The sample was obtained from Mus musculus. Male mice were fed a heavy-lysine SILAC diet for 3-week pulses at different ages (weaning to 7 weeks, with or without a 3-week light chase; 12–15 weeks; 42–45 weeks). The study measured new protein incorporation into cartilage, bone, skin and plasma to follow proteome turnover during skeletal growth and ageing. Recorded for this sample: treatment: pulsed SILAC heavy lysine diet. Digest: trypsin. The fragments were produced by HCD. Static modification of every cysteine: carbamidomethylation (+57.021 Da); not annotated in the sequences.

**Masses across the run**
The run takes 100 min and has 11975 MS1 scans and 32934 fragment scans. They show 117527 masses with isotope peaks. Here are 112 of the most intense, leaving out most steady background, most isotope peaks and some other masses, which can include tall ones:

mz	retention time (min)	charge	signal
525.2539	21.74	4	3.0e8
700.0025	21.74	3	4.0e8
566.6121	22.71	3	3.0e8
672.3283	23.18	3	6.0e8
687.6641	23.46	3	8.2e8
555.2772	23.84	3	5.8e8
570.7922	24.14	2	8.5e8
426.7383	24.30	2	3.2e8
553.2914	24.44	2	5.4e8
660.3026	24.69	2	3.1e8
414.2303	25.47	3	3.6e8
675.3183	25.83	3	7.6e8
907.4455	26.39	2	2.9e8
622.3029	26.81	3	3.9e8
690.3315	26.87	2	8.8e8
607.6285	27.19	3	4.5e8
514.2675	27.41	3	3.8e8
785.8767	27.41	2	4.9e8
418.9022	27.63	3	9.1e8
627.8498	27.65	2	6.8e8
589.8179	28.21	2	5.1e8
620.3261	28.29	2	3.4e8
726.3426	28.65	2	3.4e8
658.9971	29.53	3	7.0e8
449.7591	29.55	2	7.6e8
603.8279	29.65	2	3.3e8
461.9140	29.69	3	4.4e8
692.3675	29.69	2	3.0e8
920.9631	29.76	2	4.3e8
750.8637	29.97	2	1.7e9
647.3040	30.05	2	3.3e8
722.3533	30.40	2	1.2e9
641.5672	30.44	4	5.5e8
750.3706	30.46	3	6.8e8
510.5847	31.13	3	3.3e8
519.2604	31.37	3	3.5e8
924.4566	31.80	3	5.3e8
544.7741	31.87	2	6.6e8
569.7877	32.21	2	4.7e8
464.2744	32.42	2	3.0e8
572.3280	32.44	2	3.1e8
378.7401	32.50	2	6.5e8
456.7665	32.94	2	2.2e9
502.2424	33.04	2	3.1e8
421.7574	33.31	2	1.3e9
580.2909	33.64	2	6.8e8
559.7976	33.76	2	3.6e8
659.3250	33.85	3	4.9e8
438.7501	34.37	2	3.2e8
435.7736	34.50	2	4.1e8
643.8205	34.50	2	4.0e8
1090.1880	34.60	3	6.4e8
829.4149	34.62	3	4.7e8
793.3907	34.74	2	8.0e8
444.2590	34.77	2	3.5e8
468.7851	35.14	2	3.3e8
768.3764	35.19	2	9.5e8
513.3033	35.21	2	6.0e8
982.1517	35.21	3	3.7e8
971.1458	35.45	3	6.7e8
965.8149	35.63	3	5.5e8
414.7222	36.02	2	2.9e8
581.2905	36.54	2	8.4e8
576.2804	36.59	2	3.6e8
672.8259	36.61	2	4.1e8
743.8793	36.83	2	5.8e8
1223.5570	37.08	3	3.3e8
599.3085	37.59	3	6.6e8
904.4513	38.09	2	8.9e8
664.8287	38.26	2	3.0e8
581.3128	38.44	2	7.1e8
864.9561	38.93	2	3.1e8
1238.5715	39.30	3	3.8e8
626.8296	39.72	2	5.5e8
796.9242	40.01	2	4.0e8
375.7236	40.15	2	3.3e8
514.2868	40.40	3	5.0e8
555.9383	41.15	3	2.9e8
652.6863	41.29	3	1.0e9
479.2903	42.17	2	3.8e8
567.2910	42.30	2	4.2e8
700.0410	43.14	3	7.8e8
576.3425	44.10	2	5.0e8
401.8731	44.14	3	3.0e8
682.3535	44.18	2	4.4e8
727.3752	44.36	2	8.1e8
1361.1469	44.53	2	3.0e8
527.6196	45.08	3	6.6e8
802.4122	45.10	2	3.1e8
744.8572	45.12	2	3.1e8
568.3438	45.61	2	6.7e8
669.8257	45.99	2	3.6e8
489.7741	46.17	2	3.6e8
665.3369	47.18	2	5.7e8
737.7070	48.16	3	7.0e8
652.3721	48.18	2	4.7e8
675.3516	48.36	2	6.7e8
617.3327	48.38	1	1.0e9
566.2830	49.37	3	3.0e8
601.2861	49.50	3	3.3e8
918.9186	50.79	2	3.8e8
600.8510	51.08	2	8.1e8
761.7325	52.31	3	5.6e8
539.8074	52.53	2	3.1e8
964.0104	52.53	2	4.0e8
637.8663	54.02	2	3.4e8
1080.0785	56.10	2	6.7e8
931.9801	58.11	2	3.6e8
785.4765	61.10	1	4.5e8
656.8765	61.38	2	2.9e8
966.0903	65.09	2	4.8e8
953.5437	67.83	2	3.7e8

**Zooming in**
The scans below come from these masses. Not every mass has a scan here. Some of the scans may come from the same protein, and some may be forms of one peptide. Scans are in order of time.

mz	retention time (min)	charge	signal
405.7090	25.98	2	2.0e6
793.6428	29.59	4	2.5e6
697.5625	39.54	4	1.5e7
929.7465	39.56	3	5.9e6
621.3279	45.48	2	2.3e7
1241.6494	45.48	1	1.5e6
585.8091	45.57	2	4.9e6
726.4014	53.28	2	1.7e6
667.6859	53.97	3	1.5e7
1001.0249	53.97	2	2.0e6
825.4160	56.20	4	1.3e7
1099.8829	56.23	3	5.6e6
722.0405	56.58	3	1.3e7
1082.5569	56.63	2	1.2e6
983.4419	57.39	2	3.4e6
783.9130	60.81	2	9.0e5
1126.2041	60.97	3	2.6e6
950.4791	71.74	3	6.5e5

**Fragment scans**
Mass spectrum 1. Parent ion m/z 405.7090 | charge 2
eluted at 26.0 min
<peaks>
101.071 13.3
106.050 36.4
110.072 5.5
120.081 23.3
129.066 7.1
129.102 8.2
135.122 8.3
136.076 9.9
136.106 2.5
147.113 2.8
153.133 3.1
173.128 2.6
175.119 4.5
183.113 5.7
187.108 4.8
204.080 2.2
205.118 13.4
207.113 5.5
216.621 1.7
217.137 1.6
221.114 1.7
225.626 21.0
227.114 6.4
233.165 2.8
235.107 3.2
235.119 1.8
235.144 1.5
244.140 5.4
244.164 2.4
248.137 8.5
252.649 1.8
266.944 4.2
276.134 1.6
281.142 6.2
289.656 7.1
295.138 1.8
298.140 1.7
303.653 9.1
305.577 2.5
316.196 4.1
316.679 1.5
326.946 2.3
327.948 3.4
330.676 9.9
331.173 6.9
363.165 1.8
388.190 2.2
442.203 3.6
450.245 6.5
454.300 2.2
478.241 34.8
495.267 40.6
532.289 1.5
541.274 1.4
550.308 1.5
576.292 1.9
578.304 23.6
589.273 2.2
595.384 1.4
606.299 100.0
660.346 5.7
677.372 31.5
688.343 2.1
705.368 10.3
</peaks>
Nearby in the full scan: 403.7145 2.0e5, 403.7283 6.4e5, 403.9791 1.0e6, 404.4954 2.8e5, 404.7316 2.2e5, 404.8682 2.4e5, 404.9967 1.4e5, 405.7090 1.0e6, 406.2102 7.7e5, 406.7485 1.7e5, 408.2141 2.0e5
Candidates: {"SRSFQVS": 0.95}
Protein: Osteopontin (Spp1, P10923)
Fragment assignments: [(101.07, "Imm-Q"), (106.05, "y1"), (120.08, "Imm-F"), (187.11, "y2-H2O"), (205.12, "y2"), (207.11, "internal-SF-CO"), (227.11, "b2-NH3"), (235.11, "internal-SF"), (244.14, "b2"), (248.14, "internal-FQ-CO"), (276.13, "internal-FQ"), (295.14, "b5-NH3^2"), (303.65, "b5^2"), (331.17, "b3"), (363.17, "internal-SFQ"), (450.25, "a4"), (478.24, "b4"), (578.30, "a5"), (589.27, "b5-NH3"), (606.30, "b5"), (677.37, "a6"), (688.34, "b6-NH3"), (705.37, "b6")]

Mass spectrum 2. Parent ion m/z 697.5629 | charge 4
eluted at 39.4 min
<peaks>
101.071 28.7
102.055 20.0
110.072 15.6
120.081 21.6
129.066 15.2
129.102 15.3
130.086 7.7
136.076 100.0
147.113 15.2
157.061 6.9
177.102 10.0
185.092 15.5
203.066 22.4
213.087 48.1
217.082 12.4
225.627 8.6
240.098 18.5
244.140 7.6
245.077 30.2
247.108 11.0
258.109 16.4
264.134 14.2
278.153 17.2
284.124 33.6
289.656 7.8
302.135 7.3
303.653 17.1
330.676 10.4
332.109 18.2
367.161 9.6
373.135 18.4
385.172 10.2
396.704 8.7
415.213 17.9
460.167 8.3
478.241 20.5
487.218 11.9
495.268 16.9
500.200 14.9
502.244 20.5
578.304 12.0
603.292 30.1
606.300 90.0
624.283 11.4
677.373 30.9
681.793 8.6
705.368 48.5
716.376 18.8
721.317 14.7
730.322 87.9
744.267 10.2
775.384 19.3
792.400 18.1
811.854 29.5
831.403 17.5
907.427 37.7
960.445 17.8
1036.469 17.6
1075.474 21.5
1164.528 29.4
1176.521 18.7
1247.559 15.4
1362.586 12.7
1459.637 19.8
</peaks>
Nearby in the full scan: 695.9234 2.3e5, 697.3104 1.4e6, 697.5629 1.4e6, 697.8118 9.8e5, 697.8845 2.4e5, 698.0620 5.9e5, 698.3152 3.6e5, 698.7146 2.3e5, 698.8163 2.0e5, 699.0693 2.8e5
Candidates: {"SRSFQVSDEQYPDATDEDLTSHMK with an M+1 precursor": 0.99}
Protein: Osteopontin (Spp1, P10923)
Fragment assignments: [(101.07, "Imm-Q"), (102.06, "Imm-E"), (110.07, "Imm-H"), (120.08, "Imm-F"), (129.10, "y1-H2O"), (130.09, "y1-NH3"), (136.08, "Imm-Y"), (147.11, "y1"), (185.09, "internal-PD-CO"), (203.07, "internal-SD"), (213.09, "internal-PD"), (217.08, "internal-TD"), (240.10, "internal-EQ-H2O"), (244.14, "b2"), (245.08, "internal-DE"), (258.11, "internal-EQ"), (278.15, "y2"), (284.12, "internal-PDA"), (302.14, "internal-VSD"), (303.65, "b5^2"), (332.11, "internal-SDE"), (373.14, "internal-DEQ"), (385.17, "internal-PDAT"), (396.70, "b7^2"), (415.21, "y3"), (460.17, "internal-SDEQ"), (478.24, "b4"), (487.22, "y13^3"), (500.20, "internal-PDATD"), (502.24, "y4"), (578.30, "a5"), (603.29, "y5"), (606.30, "b5"), (624.28, "y11^2"), (677.37, "a6"), (681.79, "y12^2"), (705.37, "b6"), (716.38, "y6"), (721.32, "y13-H2O^2"), (730.32, "y13^2"), (792.40, "b7"), (811.85, "y14^2"), (831.40, "y7"), (907.43, "b8"), (960.45, "y8"), (1036.47, "b9"), (1075.47, "y9"), (1164.53, "b10"), (1176.52, "y10"), (1247.56, "y11"), (1362.59, "y12"), (1459.64, "y13")]

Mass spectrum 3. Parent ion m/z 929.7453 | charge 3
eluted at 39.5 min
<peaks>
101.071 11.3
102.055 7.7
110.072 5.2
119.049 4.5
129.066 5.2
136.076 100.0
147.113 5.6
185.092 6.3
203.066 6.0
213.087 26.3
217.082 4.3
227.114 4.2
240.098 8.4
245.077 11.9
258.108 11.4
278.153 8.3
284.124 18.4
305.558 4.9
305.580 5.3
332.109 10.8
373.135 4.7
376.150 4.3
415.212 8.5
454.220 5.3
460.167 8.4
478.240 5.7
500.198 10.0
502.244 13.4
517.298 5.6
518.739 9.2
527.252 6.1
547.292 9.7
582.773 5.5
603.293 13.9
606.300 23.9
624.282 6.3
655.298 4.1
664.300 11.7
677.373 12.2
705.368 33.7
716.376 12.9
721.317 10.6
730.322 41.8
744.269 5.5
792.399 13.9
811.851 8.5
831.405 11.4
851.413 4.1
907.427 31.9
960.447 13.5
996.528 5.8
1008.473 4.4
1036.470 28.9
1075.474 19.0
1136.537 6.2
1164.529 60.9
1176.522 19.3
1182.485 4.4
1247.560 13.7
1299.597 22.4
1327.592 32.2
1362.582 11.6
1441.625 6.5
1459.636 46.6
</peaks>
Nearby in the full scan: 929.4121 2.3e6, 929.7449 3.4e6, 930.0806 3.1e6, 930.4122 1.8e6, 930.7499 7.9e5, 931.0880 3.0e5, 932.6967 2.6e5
Candidates: {"SRSFQVSDEQYPDATDEDLTSHMK with an M+1 precursor": 0.99}
Protein: Osteopontin (Spp1, P10923)
Fragment assignments: [(101.07, "Imm-Q"), (102.06, "Imm-E"), (110.07, "Imm-H"), (136.08, "Imm-Y"), (147.11, "y1"), (185.09, "internal-PD-CO"), (203.07, "internal-SD"), (213.09, "internal-PD"), (217.08, "internal-TD"), (227.11, "b2-NH3"), (240.10, "internal-EQ-H2O"), (245.08, "internal-DE"), (258.11, "internal-EQ"), (278.15, "y2"), (284.12, "internal-PDA"), (332.11, "internal-SDE"), (373.14, "internal-DEQ"), (376.15, "internal-YPD"), (415.21, "y3"), (454.22, "b8^2"), (460.17, "internal-SDEQ"), (478.24, "b4"), (500.20, "internal-PDATD"), (502.24, "y4"), (518.74, "b9^2"), (582.77, "b10^2"), (603.29, "y5"), (606.30, "b5"), (624.28, "y11^2"), (655.30, "b11-H2O^2"), (664.30, "b11^2"), (677.37, "a6"), (705.37, "b6"), (716.38, "y6"), (721.32, "y13-H2O^2"), (730.32, "y13^2"), (792.40, "b7"), (811.85, "y14^2"), (831.41, "y7"), (907.43, "b8"), (960.45, "y8"), (1008.47, "a9"), (1036.47, "b9"), (1075.47, "y9"), (1136.54, "a10"), (1164.53, "b10"), (1176.52, "y10"), (1247.56, "y11"), (1299.60, "a11"), (1327.59, "b11"), (1362.58, "y12"), (1441.63, "y13-H2O"), (1459.64, "y13")]

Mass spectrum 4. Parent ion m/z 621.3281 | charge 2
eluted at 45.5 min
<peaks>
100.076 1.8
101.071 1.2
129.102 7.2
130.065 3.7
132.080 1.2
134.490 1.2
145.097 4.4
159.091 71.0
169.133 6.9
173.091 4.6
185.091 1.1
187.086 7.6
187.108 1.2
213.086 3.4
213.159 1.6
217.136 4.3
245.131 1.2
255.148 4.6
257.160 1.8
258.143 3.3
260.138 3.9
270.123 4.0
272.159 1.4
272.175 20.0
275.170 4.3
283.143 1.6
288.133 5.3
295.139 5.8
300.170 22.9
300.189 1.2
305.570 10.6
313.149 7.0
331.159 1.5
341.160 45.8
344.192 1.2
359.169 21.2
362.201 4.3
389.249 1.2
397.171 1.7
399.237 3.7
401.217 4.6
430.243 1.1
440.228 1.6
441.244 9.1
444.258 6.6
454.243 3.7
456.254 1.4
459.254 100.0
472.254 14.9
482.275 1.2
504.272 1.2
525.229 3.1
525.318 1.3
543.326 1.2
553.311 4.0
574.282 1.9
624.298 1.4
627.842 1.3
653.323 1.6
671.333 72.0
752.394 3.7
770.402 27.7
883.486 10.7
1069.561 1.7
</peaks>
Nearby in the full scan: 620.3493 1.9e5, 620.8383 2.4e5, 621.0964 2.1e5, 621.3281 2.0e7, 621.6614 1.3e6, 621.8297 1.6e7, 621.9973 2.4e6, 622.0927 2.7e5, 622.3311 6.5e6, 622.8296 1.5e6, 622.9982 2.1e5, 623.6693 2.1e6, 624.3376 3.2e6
Candidates: {"ATWLVPDPSQK": 0.99}
Protein: Osteopontin (Spp1, P10923)
Fragment assignments: [(101.07, "Imm-Q"), (129.10, "y1-H2O"), (145.10, "a2"), (159.09, "Imm-W"), (173.09, "b2"), (185.09, "internal-PS"), (213.09, "internal-PD"), (213.16, "internal-LV"), (257.16, "y2-H2O"), (258.14, "y2-NH3"), (260.14, "internal-TW-CO"), (270.12, "internal-TW-H2O"), (272.18, "internal-WL-CO"), (275.17, "y2"), (288.13, "internal-TW"), (295.14, "internal-PSQ-H2O"), (300.17, "internal-WL"), (313.15, "internal-PSQ"), (341.16, "b3-H2O"), (344.19, "y3-H2O"), (359.17, "b3"), (362.20, "y3"), (397.17, "internal-PDPS"), (399.24, "internal-WLV"), (401.22, "internal-TWL"), (441.24, "y4-H2O"), (444.26, "a4"), (454.24, "b4-H2O"), (459.25, "y4"), (472.25, "b4"), (525.23, "internal-PDPSQ"), (553.31, "b5-H2O"), (574.28, "y5"), (653.32, "y6-H2O"), (671.33, "y6"), (752.39, "y7-H2O"), (770.40, "y7"), (883.49, "y8"), (1069.56, "y9")]

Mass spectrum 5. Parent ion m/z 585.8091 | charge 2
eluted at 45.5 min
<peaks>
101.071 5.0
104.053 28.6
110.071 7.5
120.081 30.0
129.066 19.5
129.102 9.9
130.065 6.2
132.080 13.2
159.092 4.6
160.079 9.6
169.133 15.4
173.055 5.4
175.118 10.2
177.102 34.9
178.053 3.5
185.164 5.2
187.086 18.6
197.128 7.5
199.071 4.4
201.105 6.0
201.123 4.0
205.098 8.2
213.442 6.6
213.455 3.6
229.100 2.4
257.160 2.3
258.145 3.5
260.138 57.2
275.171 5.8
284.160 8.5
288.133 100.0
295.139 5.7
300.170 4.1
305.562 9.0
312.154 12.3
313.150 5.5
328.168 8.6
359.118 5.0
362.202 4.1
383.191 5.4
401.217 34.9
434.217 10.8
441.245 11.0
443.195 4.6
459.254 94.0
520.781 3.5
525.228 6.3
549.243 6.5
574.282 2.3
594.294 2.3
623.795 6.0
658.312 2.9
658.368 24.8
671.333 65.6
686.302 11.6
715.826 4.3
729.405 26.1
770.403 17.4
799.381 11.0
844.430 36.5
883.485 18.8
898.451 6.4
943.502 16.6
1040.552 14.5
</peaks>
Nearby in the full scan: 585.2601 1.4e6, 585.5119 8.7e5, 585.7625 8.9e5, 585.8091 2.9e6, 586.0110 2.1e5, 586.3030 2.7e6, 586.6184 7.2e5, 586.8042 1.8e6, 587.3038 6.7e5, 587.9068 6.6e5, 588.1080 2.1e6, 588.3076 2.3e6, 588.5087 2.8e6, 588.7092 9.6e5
Against scan 4, this peptide measures about 71.04 Da lighter. Shared peaks include scan 4's y2, y3, y4, y5, y6, y7 and y8. Moved by the same mass: scan 4's b3 to 288.13 (b2 here), b4 to 401.22 (b3 here).
Candidates: {"TWLVPDPSQK": 0.99}
Protein: Osteopontin (Spp1, P10923)
Fragment assignments: [(101.07, "Imm-Q"), (129.10, "y1-H2O"), (159.09, "Imm-W"), (169.13, "internal-VP-CO"), (197.13, "internal-VP"), (257.16, "y2-H2O"), (258.15, "y2-NH3"), (260.14, "a2"), (275.17, "y2"), (288.13, "b2"), (295.14, "internal-PSQ-H2O"), (300.17, "internal-WL"), (312.15, "internal-VPD"), (313.15, "internal-PSQ"), (362.20, "y3"), (401.22, "b3"), (441.25, "y4-H2O"), (459.25, "y4"), (525.23, "internal-PDPSQ"), (574.28, "y5"), (671.33, "y6"), (770.40, "y7"), (883.49, "y8")]

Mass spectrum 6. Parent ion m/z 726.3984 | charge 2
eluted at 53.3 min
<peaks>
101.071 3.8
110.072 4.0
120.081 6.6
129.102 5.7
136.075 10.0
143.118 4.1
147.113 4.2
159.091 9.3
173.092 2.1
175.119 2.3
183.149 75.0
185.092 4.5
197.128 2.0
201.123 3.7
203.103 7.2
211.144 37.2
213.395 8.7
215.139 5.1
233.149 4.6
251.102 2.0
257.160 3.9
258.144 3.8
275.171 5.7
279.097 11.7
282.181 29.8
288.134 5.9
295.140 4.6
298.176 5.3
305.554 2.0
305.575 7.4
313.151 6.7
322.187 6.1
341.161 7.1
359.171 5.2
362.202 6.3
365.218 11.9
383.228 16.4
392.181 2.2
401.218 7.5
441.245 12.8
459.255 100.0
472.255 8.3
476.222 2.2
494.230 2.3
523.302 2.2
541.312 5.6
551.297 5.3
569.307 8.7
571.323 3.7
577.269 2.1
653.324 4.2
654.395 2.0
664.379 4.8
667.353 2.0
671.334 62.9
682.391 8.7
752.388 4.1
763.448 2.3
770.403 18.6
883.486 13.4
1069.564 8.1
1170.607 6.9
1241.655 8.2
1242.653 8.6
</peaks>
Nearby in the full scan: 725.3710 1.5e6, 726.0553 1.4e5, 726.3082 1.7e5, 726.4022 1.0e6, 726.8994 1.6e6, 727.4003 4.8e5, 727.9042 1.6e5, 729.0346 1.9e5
Against scan 4, the neutral mass is about 210.14 Da heavier. Recurring here: scan 4's y2, y3, y4, y6, y7, y8 and y9. Moved by the same mass: scan 4's b2 to 383.23 (b4 here), b3 to 569.31 (b5 here), b4 to 682.39 (b6 here).
Candidates: {"PIATWLVPDPSQK": 0.99}
Protein: Osteopontin (Spp1, P10923)
Fragment assignments: [(101.07, "Imm-Q"), (129.10, "y1-H2O"), (147.11, "y1"), (159.09, "Imm-W"), (173.09, "internal-AT"), (183.15, "a2"), (185.09, "internal-PS"), (197.13, "internal-VP"), (211.14, "b2"), (257.16, "y2-H2O"), (258.14, "y2-NH3"), (275.17, "y2"), (282.18, "b3"), (288.13, "internal-TW"), (295.14, "internal-PSQ-H2O"), (313.15, "internal-PSQ"), (341.16, "internal-ATW-H2O"), (359.17, "internal-ATW"), (362.20, "y3"), (365.22, "b4-H2O"), (383.23, "b4"), (401.22, "internal-TWL"), (441.25, "y4-H2O"), (459.26, "y4"), (472.26, "internal-IATW"), (541.31, "a5"), (551.30, "b5-H2O"), (569.31, "b5"), (653.32, "y6-H2O"), (654.40, "a6"), (664.38, "b6-H2O"), (671.33, "y6"), (682.39, "b6"), (752.39, "y7-H2O"), (763.45, "b7-H2O"), (770.40, "y7"), (883.49, "y8"), (1069.56, "y9"), (1170.61, "y10"), (1241.66, "y11"), (1242.65, "y11 13C")]

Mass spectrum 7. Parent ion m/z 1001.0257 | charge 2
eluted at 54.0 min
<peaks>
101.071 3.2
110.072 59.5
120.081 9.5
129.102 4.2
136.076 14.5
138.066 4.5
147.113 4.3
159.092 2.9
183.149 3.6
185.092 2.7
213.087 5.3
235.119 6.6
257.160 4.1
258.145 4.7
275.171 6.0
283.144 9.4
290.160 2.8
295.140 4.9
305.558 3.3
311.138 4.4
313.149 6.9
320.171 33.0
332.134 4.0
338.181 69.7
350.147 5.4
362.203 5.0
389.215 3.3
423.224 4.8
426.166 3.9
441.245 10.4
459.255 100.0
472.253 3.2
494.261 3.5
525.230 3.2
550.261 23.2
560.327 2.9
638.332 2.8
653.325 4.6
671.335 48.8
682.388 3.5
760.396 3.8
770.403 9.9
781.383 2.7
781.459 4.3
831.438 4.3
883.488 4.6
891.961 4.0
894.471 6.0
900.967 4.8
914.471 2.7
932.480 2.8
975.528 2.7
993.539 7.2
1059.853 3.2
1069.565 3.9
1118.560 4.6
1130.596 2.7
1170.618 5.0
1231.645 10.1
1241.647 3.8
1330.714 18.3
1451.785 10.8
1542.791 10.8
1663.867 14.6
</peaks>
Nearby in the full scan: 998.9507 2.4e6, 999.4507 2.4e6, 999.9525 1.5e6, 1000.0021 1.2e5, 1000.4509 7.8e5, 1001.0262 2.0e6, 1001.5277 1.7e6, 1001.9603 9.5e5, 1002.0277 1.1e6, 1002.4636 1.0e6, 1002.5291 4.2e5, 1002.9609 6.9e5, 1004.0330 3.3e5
Against scan 6, the neutral mass is about 549.25 Da heavier. Recurring here: that scan's y3, y4, y6, y7, y8, y9, y10 and y11. Moved by the same mass: scan 6's b2 to 760.40 (b7 here), b3 to 831.44 (b8 here), b4 to 932.48 (b9 here), b5 to 1118.56 (b10 here), b6 to 1231.65 (b11 here).
Candidates: {"SLHPDPIATWLVPDPSQK": 0.99}
Protein: Osteopontin (Spp1, P10923)
Fragment assignments: [(101.07, "Imm-Q"), (110.07, "Imm-H"), (129.10, "y1-H2O"), (147.11, "y1"), (159.09, "Imm-W"), (185.09, "internal-PS"), (213.09, "internal-PD"), (235.12, "internal-HP"), (257.16, "y2-H2O"), (258.15, "y2-NH3"), (275.17, "y2"), (295.14, "internal-PSQ-H2O"), (313.15, "internal-PSQ"), (320.17, "b3-H2O"), (338.18, "b3"), (350.15, "internal-HPD"), (362.20, "y3"), (423.22, "internal-PDPI"), (441.25, "y4-H2O"), (459.26, "y4"), (472.25, "internal-IATW"), (494.26, "internal-PDPIA"), (525.23, "internal-PDPSQ"), (550.26, "b5"), (653.33, "y6-H2O"), (671.34, "y6"), (682.39, "internal-PIATWL"), (760.40, "b7"), (770.40, "y7"), (831.44, "b8"), (883.49, "y8"), (891.96, "y16-H2O^2"), (900.97, "y16^2"), (914.47, "b9-H2O"), (932.48, "b9"), (1069.57, "y9"), (1118.56, "b10"), (1170.62, "y10"), (1231.65, "b11"), (1241.65, "y11"), (1330.71, "b12"), (1451.79, "y13"), (1542.79, "b14"), (1663.87, "y15")]

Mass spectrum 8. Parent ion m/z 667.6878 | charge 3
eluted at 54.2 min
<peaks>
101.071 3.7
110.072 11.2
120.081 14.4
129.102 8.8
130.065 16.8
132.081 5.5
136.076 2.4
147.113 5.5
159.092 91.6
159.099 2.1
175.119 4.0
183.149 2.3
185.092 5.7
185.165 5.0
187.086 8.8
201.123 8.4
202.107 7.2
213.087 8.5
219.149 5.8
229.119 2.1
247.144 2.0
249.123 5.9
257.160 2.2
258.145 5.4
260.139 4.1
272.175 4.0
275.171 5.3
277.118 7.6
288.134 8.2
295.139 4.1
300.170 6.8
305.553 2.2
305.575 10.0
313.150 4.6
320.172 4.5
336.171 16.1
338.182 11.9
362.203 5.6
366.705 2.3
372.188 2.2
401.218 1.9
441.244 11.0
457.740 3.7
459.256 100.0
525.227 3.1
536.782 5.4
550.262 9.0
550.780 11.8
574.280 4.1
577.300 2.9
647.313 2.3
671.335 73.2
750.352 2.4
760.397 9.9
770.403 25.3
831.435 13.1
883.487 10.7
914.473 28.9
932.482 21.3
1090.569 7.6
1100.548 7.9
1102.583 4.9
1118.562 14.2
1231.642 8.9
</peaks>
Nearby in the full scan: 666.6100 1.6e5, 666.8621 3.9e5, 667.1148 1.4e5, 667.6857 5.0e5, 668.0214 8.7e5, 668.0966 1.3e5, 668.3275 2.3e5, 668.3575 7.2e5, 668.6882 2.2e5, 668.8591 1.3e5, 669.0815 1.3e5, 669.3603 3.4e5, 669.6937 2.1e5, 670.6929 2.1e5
Same neutral mass as scan 7, in a different charge state and at about the same time. Recurring here: that scan's b11, y1, y2, y3, y4, y6, y7 and y8.
Candidates: {"SLHPDPIATWLVPDPSQK": 0.99}
Protein: Osteopontin (Spp1, P10923)
Fragment assignments: [(101.07, "Imm-Q"), (110.07, "Imm-H"), (129.10, "y1-H2O"), (147.11, "y1"), (159.09, "Imm-W"), (185.09, "internal-PS"), (201.12, "b2"), (213.09, "internal-PD"), (257.16, "y2-H2O"), (258.15, "y2-NH3"), (260.14, "internal-TW-CO"), (272.18, "internal-WL-CO"), (275.17, "y2"), (288.13, "internal-TW"), (295.14, "internal-PSQ-H2O"), (300.17, "internal-WL"), (313.15, "internal-PSQ"), (320.17, "b3-H2O"), (336.17, "y6^2"), (338.18, "b3"), (362.20, "y3"), (401.22, "internal-TWL"), (441.24, "y4-H2O"), (457.74, "b9-H2O^2"), (459.26, "y4"), (525.23, "internal-PDPSQ"), (550.26, "b5"), (550.78, "b10-H2O^2"), (574.28, "y5"), (577.30, "y10-NH3^2"), (647.31, "b6"), (671.34, "y6"), (760.40, "b7"), (770.40, "y7"), (831.44, "b8"), (883.49, "y8"), (914.47, "b9-H2O"), (932.48, "b9"), (1090.57, "a10"), (1100.55, "b10-H2O"), (1118.56, "b10"), (1231.64, "b11")]

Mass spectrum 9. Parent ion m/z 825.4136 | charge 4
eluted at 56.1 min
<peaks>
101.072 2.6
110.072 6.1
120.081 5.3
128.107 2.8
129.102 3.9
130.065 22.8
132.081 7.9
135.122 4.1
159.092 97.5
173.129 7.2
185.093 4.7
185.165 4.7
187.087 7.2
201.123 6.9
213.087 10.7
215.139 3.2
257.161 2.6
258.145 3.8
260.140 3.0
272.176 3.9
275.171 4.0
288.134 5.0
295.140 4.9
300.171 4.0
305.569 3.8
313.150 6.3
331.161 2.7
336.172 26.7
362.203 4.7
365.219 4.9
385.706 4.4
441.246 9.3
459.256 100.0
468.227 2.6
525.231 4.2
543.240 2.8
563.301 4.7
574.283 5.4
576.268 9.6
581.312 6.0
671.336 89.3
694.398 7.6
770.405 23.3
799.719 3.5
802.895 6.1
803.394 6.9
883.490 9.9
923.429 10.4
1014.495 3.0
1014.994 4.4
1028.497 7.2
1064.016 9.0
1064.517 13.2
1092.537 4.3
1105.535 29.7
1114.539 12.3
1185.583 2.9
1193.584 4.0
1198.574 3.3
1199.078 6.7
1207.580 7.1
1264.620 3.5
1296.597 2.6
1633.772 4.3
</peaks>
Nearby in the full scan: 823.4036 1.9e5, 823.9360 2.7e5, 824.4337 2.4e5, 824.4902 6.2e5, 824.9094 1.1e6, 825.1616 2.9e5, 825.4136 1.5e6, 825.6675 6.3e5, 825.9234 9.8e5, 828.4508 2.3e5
Candidates: {"VTDSGSSEEKLYSLHPDPIATWLVPDPSQK with an M+2 precursor": 0.90}
Protein: Osteopontin (Spp1, P10923)
Fragment assignments: [(101.07, "Imm-Q"), (110.07, "Imm-H"), (129.10, "y1-H2O"), (159.09, "Imm-W"), (173.13, "a2"), (185.09, "internal-PS"), (201.12, "b2"), (213.09, "internal-PD"), (257.16, "y2-H2O"), (258.15, "y2-NH3"), (260.14, "internal-TW-CO"), (272.18, "internal-WL-CO"), (275.17, "y2"), (288.13, "internal-TW"), (295.14, "internal-PSQ-H2O"), (300.17, "internal-WL"), (313.15, "internal-PSQ"), (336.17, "y6^2"), (362.20, "y3"), (385.71, "y7^2"), (441.25, "y4-H2O"), (459.26, "y4"), (525.23, "internal-PDPSQ"), (574.28, "y5"), (671.34, "y6"), (770.41, "y7"), (883.49, "y8"), (923.43, "b17^2"), (1028.50, "b19^2"), (1064.02, "b20^2"), (1064.52, "b20^2 13C"), (1105.54, "b21-H2O^2"), (1114.54, "b21^2"), (1198.57, "b22-H2O^2"), (1199.08, "b22-H2O^2 13C"), (1207.58, "b22^2"), (1296.60, "b12"), (1633.77, "b15")]

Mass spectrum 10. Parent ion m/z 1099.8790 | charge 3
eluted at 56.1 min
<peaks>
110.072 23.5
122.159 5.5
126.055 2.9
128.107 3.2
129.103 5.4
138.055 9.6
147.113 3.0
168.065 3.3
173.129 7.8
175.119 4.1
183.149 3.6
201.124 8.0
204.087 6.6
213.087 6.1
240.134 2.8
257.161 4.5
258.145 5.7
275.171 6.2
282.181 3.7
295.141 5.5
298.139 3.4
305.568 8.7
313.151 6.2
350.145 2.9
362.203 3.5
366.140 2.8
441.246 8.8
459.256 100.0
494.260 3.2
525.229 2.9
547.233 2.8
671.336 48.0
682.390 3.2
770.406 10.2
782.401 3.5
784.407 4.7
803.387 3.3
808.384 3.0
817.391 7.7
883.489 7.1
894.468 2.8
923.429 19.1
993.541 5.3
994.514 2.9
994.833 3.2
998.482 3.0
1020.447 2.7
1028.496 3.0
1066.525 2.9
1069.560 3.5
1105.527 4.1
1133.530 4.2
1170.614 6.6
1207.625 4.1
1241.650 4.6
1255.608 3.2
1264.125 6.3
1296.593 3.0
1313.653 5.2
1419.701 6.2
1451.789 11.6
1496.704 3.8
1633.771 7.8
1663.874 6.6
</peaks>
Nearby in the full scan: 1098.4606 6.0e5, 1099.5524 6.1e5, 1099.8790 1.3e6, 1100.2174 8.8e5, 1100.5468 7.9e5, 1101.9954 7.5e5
Candidates: {"VTDSGSSEEKLYSLHPDPIATWLVPDPSQK with an M+1 precursor": 0.99}
Protein: Osteopontin (Spp1, P10923)
Fragment assignments: [(110.07, "Imm-H"), (129.10, "y1-H2O"), (147.11, "y1"), (173.13, "a2"), (201.12, "b2"), (213.09, "internal-PD"), (257.16, "y2-H2O"), (258.15, "y2-NH3"), (275.17, "y2"), (282.18, "internal-PIA"), (295.14, "internal-PSQ-H2O"), (298.14, "b3-H2O"), (313.15, "internal-PSQ"), (350.15, "internal-HPD"), (362.20, "y3"), (441.25, "y4-H2O"), (459.26, "y4"), (494.26, "internal-PDPIA"), (525.23, "internal-PDPSQ"), (547.23, "b6"), (671.34, "y6"), (682.39, "internal-PIATWL"), (770.41, "y7"), (808.38, "b15-H2O^2"), (817.39, "b15^2"), (883.49, "y8"), (923.43, "b17^2"), (1020.45, "b10"), (1028.50, "b19^2"), (1066.53, "y29^3"), (1069.56, "y9"), (1105.53, "b21-H2O^2"), (1133.53, "b11"), (1170.61, "y10"), (1241.65, "y11"), (1255.61, "b23-NH3^2"), (1264.13, "b23^2"), (1296.59, "b12"), (1313.65, "b24^2"), (1419.70, "b26^2"), (1451.79, "y13"), (1496.70, "b14"), (1633.77, "b15"), (1663.87, "y15")]

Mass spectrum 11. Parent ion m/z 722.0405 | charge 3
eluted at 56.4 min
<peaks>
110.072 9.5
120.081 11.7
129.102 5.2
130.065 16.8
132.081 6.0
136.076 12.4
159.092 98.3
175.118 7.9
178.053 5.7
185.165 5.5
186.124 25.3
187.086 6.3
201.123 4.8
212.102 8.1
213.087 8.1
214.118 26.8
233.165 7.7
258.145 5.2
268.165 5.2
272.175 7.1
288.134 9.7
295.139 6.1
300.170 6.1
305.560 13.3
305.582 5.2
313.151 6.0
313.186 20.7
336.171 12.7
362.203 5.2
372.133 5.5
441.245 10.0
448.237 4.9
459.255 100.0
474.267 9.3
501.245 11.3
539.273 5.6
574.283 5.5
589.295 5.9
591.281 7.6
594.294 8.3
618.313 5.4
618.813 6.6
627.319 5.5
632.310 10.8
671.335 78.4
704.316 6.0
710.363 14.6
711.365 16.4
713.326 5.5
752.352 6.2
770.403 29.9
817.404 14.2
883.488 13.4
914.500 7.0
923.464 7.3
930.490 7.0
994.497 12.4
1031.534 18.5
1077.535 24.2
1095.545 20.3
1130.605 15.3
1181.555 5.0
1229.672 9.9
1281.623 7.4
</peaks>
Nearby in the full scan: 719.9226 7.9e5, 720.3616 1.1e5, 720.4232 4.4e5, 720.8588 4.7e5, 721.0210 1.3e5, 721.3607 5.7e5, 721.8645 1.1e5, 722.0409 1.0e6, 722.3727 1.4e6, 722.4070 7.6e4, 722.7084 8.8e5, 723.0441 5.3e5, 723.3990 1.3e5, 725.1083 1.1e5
Compared with scan 8, the neutral mass is about 163.06 Da heavier. Recurring here: scan 8's y3, y4, y5, y6, y6^2, y7 and y8. Moved by the same mass: that scan's b3 to 501.25 (b4 here), b5 to 713.33 (b6 here), b7 to 923.46 (b8 here), b8 to 994.50 (b9 here), b9 to 1095.55 (b10 here).
Candidates: {"YSLHPDPIATWLVPDPSQK": 0.99}
Protein: Osteopontin (Spp1, P10923)
Fragment assignments: [(110.07, "Imm-H"), (129.10, "y1-H2O"), (136.08, "Imm-Y"), (159.09, "Imm-W"), (201.12, "internal-SL"), (213.09, "internal-PD"), (258.15, "y2-NH3"), (272.18, "internal-WL-CO"), (288.13, "internal-TW"), (295.14, "internal-PSQ-H2O"), (300.17, "internal-WL"), (313.15, "internal-PSQ"), (336.17, "y6^2"), (362.20, "y3"), (441.25, "y4-H2O"), (459.26, "y4"), (501.25, "b4"), (539.27, "b10-H2O^2"), (574.28, "y5"), (632.31, "b11-H2O^2"), (671.34, "y6"), (713.33, "b6"), (770.40, "y7"), (883.49, "y8"), (923.46, "b8"), (994.50, "b9"), (1077.54, "b10-H2O"), (1095.55, "b10"), (1281.62, "b11")]

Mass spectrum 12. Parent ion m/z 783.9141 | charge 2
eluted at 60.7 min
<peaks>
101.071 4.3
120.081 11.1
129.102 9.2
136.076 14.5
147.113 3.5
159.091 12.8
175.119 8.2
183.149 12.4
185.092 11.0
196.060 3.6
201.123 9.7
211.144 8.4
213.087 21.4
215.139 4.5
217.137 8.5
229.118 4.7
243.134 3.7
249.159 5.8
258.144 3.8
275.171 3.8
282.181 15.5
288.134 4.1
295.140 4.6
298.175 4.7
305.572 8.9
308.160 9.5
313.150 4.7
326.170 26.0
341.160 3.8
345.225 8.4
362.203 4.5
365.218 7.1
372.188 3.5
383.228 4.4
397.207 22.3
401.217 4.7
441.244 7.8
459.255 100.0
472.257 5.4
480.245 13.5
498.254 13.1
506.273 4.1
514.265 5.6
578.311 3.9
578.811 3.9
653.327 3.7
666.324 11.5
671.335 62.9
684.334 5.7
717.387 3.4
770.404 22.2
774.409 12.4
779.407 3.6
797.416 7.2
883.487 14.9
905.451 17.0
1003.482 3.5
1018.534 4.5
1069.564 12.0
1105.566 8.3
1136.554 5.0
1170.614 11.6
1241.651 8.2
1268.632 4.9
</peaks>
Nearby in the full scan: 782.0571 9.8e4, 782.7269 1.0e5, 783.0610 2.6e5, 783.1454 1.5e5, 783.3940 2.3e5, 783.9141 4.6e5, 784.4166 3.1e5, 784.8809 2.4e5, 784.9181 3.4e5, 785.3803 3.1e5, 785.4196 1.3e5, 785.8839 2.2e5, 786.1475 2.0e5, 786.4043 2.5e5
Compared with scan 6, the neutral mass is about 115.03 Da heavier. Shared peaks include scan 6's y3, y4, y6, y7, y8, y9, y10 and y11. Shifted by that mass: that scan's b2 to 326.17 (b3 here), b3 to 397.21 (b4 here), b4 to 498.25 (b5 here), b5 to 684.33 (b6 here), b6 to 797.42 (b7 here).
Candidates: {"DPIATWLVPDPSQK": 0.99}
Protein: Osteopontin (Spp1, P10923)
Fragment assignments: [(101.07, "Imm-Q"), (129.10, "y1-H2O"), (147.11, "y1"), (159.09, "Imm-W"), (183.15, "internal-PI-CO"), (185.09, "a2"), (211.14, "internal-PI"), (213.09, "b2"), (258.14, "y2-NH3"), (275.17, "y2"), (282.18, "internal-PIA"), (288.13, "internal-TW"), (295.14, "internal-PSQ-H2O"), (298.18, "a3"), (308.16, "b3-H2O"), (313.15, "internal-PSQ"), (326.17, "b3"), (362.20, "y3"), (383.23, "internal-PIAT"), (397.21, "b4"), (401.22, "internal-TWL"), (441.24, "y4-H2O"), (459.26, "y4"), (472.26, "internal-IATW"), (480.25, "b5-H2O"), (498.25, "b5"), (653.33, "y6-H2O"), (666.32, "b6-H2O"), (671.34, "y6"), (684.33, "b6"), (717.39, "y13-H2O^2"), (770.40, "y7"), (779.41, "b7-H2O"), (797.42, "b7"), (883.49, "y8"), (1069.56, "y9"), (1170.61, "y10"), (1241.65, "y11")]

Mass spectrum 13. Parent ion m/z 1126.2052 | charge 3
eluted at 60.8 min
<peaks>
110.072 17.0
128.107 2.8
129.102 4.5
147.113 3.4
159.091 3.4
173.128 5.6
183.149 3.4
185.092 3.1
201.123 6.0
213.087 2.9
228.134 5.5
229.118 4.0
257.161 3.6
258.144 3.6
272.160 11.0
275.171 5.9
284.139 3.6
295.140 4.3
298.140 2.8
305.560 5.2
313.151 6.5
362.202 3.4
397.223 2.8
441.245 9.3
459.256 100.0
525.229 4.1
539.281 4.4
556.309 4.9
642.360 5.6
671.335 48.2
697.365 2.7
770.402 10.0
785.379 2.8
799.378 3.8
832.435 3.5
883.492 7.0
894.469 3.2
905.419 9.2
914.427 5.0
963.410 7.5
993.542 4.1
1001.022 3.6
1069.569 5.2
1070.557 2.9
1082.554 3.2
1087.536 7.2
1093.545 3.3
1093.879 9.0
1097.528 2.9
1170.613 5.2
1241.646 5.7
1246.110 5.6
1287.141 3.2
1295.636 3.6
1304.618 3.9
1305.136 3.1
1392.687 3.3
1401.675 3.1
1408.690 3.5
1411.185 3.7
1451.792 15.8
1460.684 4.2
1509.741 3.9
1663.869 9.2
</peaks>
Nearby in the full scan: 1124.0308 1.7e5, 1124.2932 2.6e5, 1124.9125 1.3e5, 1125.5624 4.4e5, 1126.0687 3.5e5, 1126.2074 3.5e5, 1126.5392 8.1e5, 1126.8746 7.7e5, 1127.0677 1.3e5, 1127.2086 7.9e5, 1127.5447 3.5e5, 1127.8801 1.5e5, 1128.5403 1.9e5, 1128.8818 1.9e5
Candidates: {"VTDS[Phospho]GSSEEKLYSLHPDPIATWLVPDPSQK": 0.35, "VTDSGS[Phospho]SEEKLYSLHPDPIATWLVPDPSQK": 0.30, "VTDSGSS[Phospho]EEKLYSLHPDPIATWLVPDPSQK": 0.25}
Protein: Osteopontin (Spp1, P10923)
Fragment assignments, taking the likeliest candidate: [(110.07, "Imm-H"), (129.10, "y1-H2O"), (147.11, "y1"), (159.09, "Imm-W"), (173.13, "a2"), (185.09, "internal-PS"), (201.12, "b2"), (213.09, "internal-PD"), (257.16, "y2-H2O"), (258.14, "y2-NH3"), (275.17, "y2"), (295.14, "internal-PSQ-H2O"), (298.14, "b3-H2O"), (313.15, "internal-PSQ"), (362.20, "y3"), (441.25, "y4-H2O"), (459.26, "y4"), (525.23, "internal-PDPSQ"), (671.34, "y6"), (770.40, "y7"), (832.44, "y15^2"), (883.49, "y8"), (914.43, "b17-H3PO4^2"), (963.41, "b17^2"), (1001.02, "y18^2"), (1069.57, "y9"), (1082.55, "y19^2"), (1093.55, "precursor-H3PO4^3"), (1093.88, "precursor-H3PO4^3 13C"), (1170.61, "y10"), (1241.65, "y11"), (1451.79, "y13"), (1663.87, "y15")]

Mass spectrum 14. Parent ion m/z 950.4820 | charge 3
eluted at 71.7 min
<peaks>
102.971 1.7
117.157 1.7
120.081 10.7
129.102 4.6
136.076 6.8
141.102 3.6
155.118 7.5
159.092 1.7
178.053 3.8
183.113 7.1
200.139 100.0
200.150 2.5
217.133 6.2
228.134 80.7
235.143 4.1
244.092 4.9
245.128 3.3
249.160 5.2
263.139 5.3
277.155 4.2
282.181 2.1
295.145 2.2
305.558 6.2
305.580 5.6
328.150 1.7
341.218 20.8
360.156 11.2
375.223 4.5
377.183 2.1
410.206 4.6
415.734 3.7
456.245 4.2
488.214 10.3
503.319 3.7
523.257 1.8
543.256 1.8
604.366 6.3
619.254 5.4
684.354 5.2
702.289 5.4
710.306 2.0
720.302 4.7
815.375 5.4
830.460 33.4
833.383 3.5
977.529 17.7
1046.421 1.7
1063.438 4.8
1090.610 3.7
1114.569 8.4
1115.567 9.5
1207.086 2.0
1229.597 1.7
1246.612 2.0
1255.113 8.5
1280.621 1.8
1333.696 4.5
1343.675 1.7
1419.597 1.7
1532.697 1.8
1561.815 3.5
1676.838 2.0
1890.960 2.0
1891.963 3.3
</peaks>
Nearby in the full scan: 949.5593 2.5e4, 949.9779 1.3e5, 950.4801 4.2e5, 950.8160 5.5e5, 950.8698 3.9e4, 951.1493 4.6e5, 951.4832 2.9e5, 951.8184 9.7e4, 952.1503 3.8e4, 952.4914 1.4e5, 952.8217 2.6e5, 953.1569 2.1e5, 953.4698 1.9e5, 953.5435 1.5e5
Candidates: {"NIIPFDQMTIDDLNEIFPETKLDK": 0.99}
Protein: ATP synthase peripheral stalk subunit d, mitochondrial (Atp5pd, Q9DCX2)
Fragment assignments: [(120.08, "Imm-F"), (129.10, "y1-H2O"), (200.14, "a2"), (217.13, "internal-PF-CO"), (228.13, "b2"), (244.09, "internal-DQ"), (245.13, "internal-PF"), (328.15, "internal-PET"), (341.22, "b3"), (360.16, "internal-PFD"), (375.22, "y3"), (415.73, "y7^2"), (456.25, "internal-PETK"), (488.21, "internal-PFDQ"), (503.32, "y4"), (604.37, "y5"), (619.25, "internal-PFDQM"), (684.35, "internal-PETKLD"), (720.30, "internal-PFDQMT"), (830.46, "y7"), (977.53, "y8"), (1090.61, "y9"), (1229.60, "b21-NH3^2"), (1255.11, "y21^2"), (1333.70, "y11"), (1561.82, "y13"), (1676.84, "y14"), (1890.96, "y16"), (1891.96, "y16 13C")]

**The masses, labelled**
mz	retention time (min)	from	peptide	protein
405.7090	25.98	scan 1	SRSFQVS	Spp1
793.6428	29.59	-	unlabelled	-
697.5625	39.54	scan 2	SRSFQVSDEQYPDATDEDLTSHMK with an M+1 precursor	Spp1
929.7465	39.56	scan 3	SRSFQVSDEQYPDATDEDLTSHMK with an M+1 precursor	Spp1
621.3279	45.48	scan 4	ATWLVPDPSQK	Spp1
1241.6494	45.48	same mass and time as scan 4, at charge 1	ATWLVPDPSQK	Spp1
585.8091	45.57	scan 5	TWLVPDPSQK	Spp1
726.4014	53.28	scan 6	PIATWLVPDPSQK	Spp1
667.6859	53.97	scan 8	SLHPDPIATWLVPDPSQK	Spp1
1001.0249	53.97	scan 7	SLHPDPIATWLVPDPSQK	Spp1
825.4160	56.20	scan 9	VTDSGSSEEKLYSLHPDPIATWLVPDPSQK with an M+2 precursor	Spp1
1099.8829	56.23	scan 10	VTDSGSSEEKLYSLHPDPIATWLVPDPSQK with an M+1 precursor	Spp1
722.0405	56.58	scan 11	YSLHPDPIATWLVPDPSQK	Spp1
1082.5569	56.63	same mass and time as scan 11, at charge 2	YSLHPDPIATWLVPDPSQK	Spp1
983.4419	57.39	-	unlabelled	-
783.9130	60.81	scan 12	DPIATWLVPDPSQK	Spp1
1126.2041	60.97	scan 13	VTDS[Phospho]GSSEEKLYSLHPDPIATWLVPDPSQK (site uncertain)	Spp1
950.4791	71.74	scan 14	NIIPFDQMTIDDLNEIFPETKLDK	Atp5pd

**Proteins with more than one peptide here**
- Scans 1, 2, 3, 4, 5, 6, 7, 8, 9, 10, 11, 12 and 13: 9 peptides of Osteopontin (Spp1, P10923). These scans cover residues 21-50 and 156-179 of its 294 residues.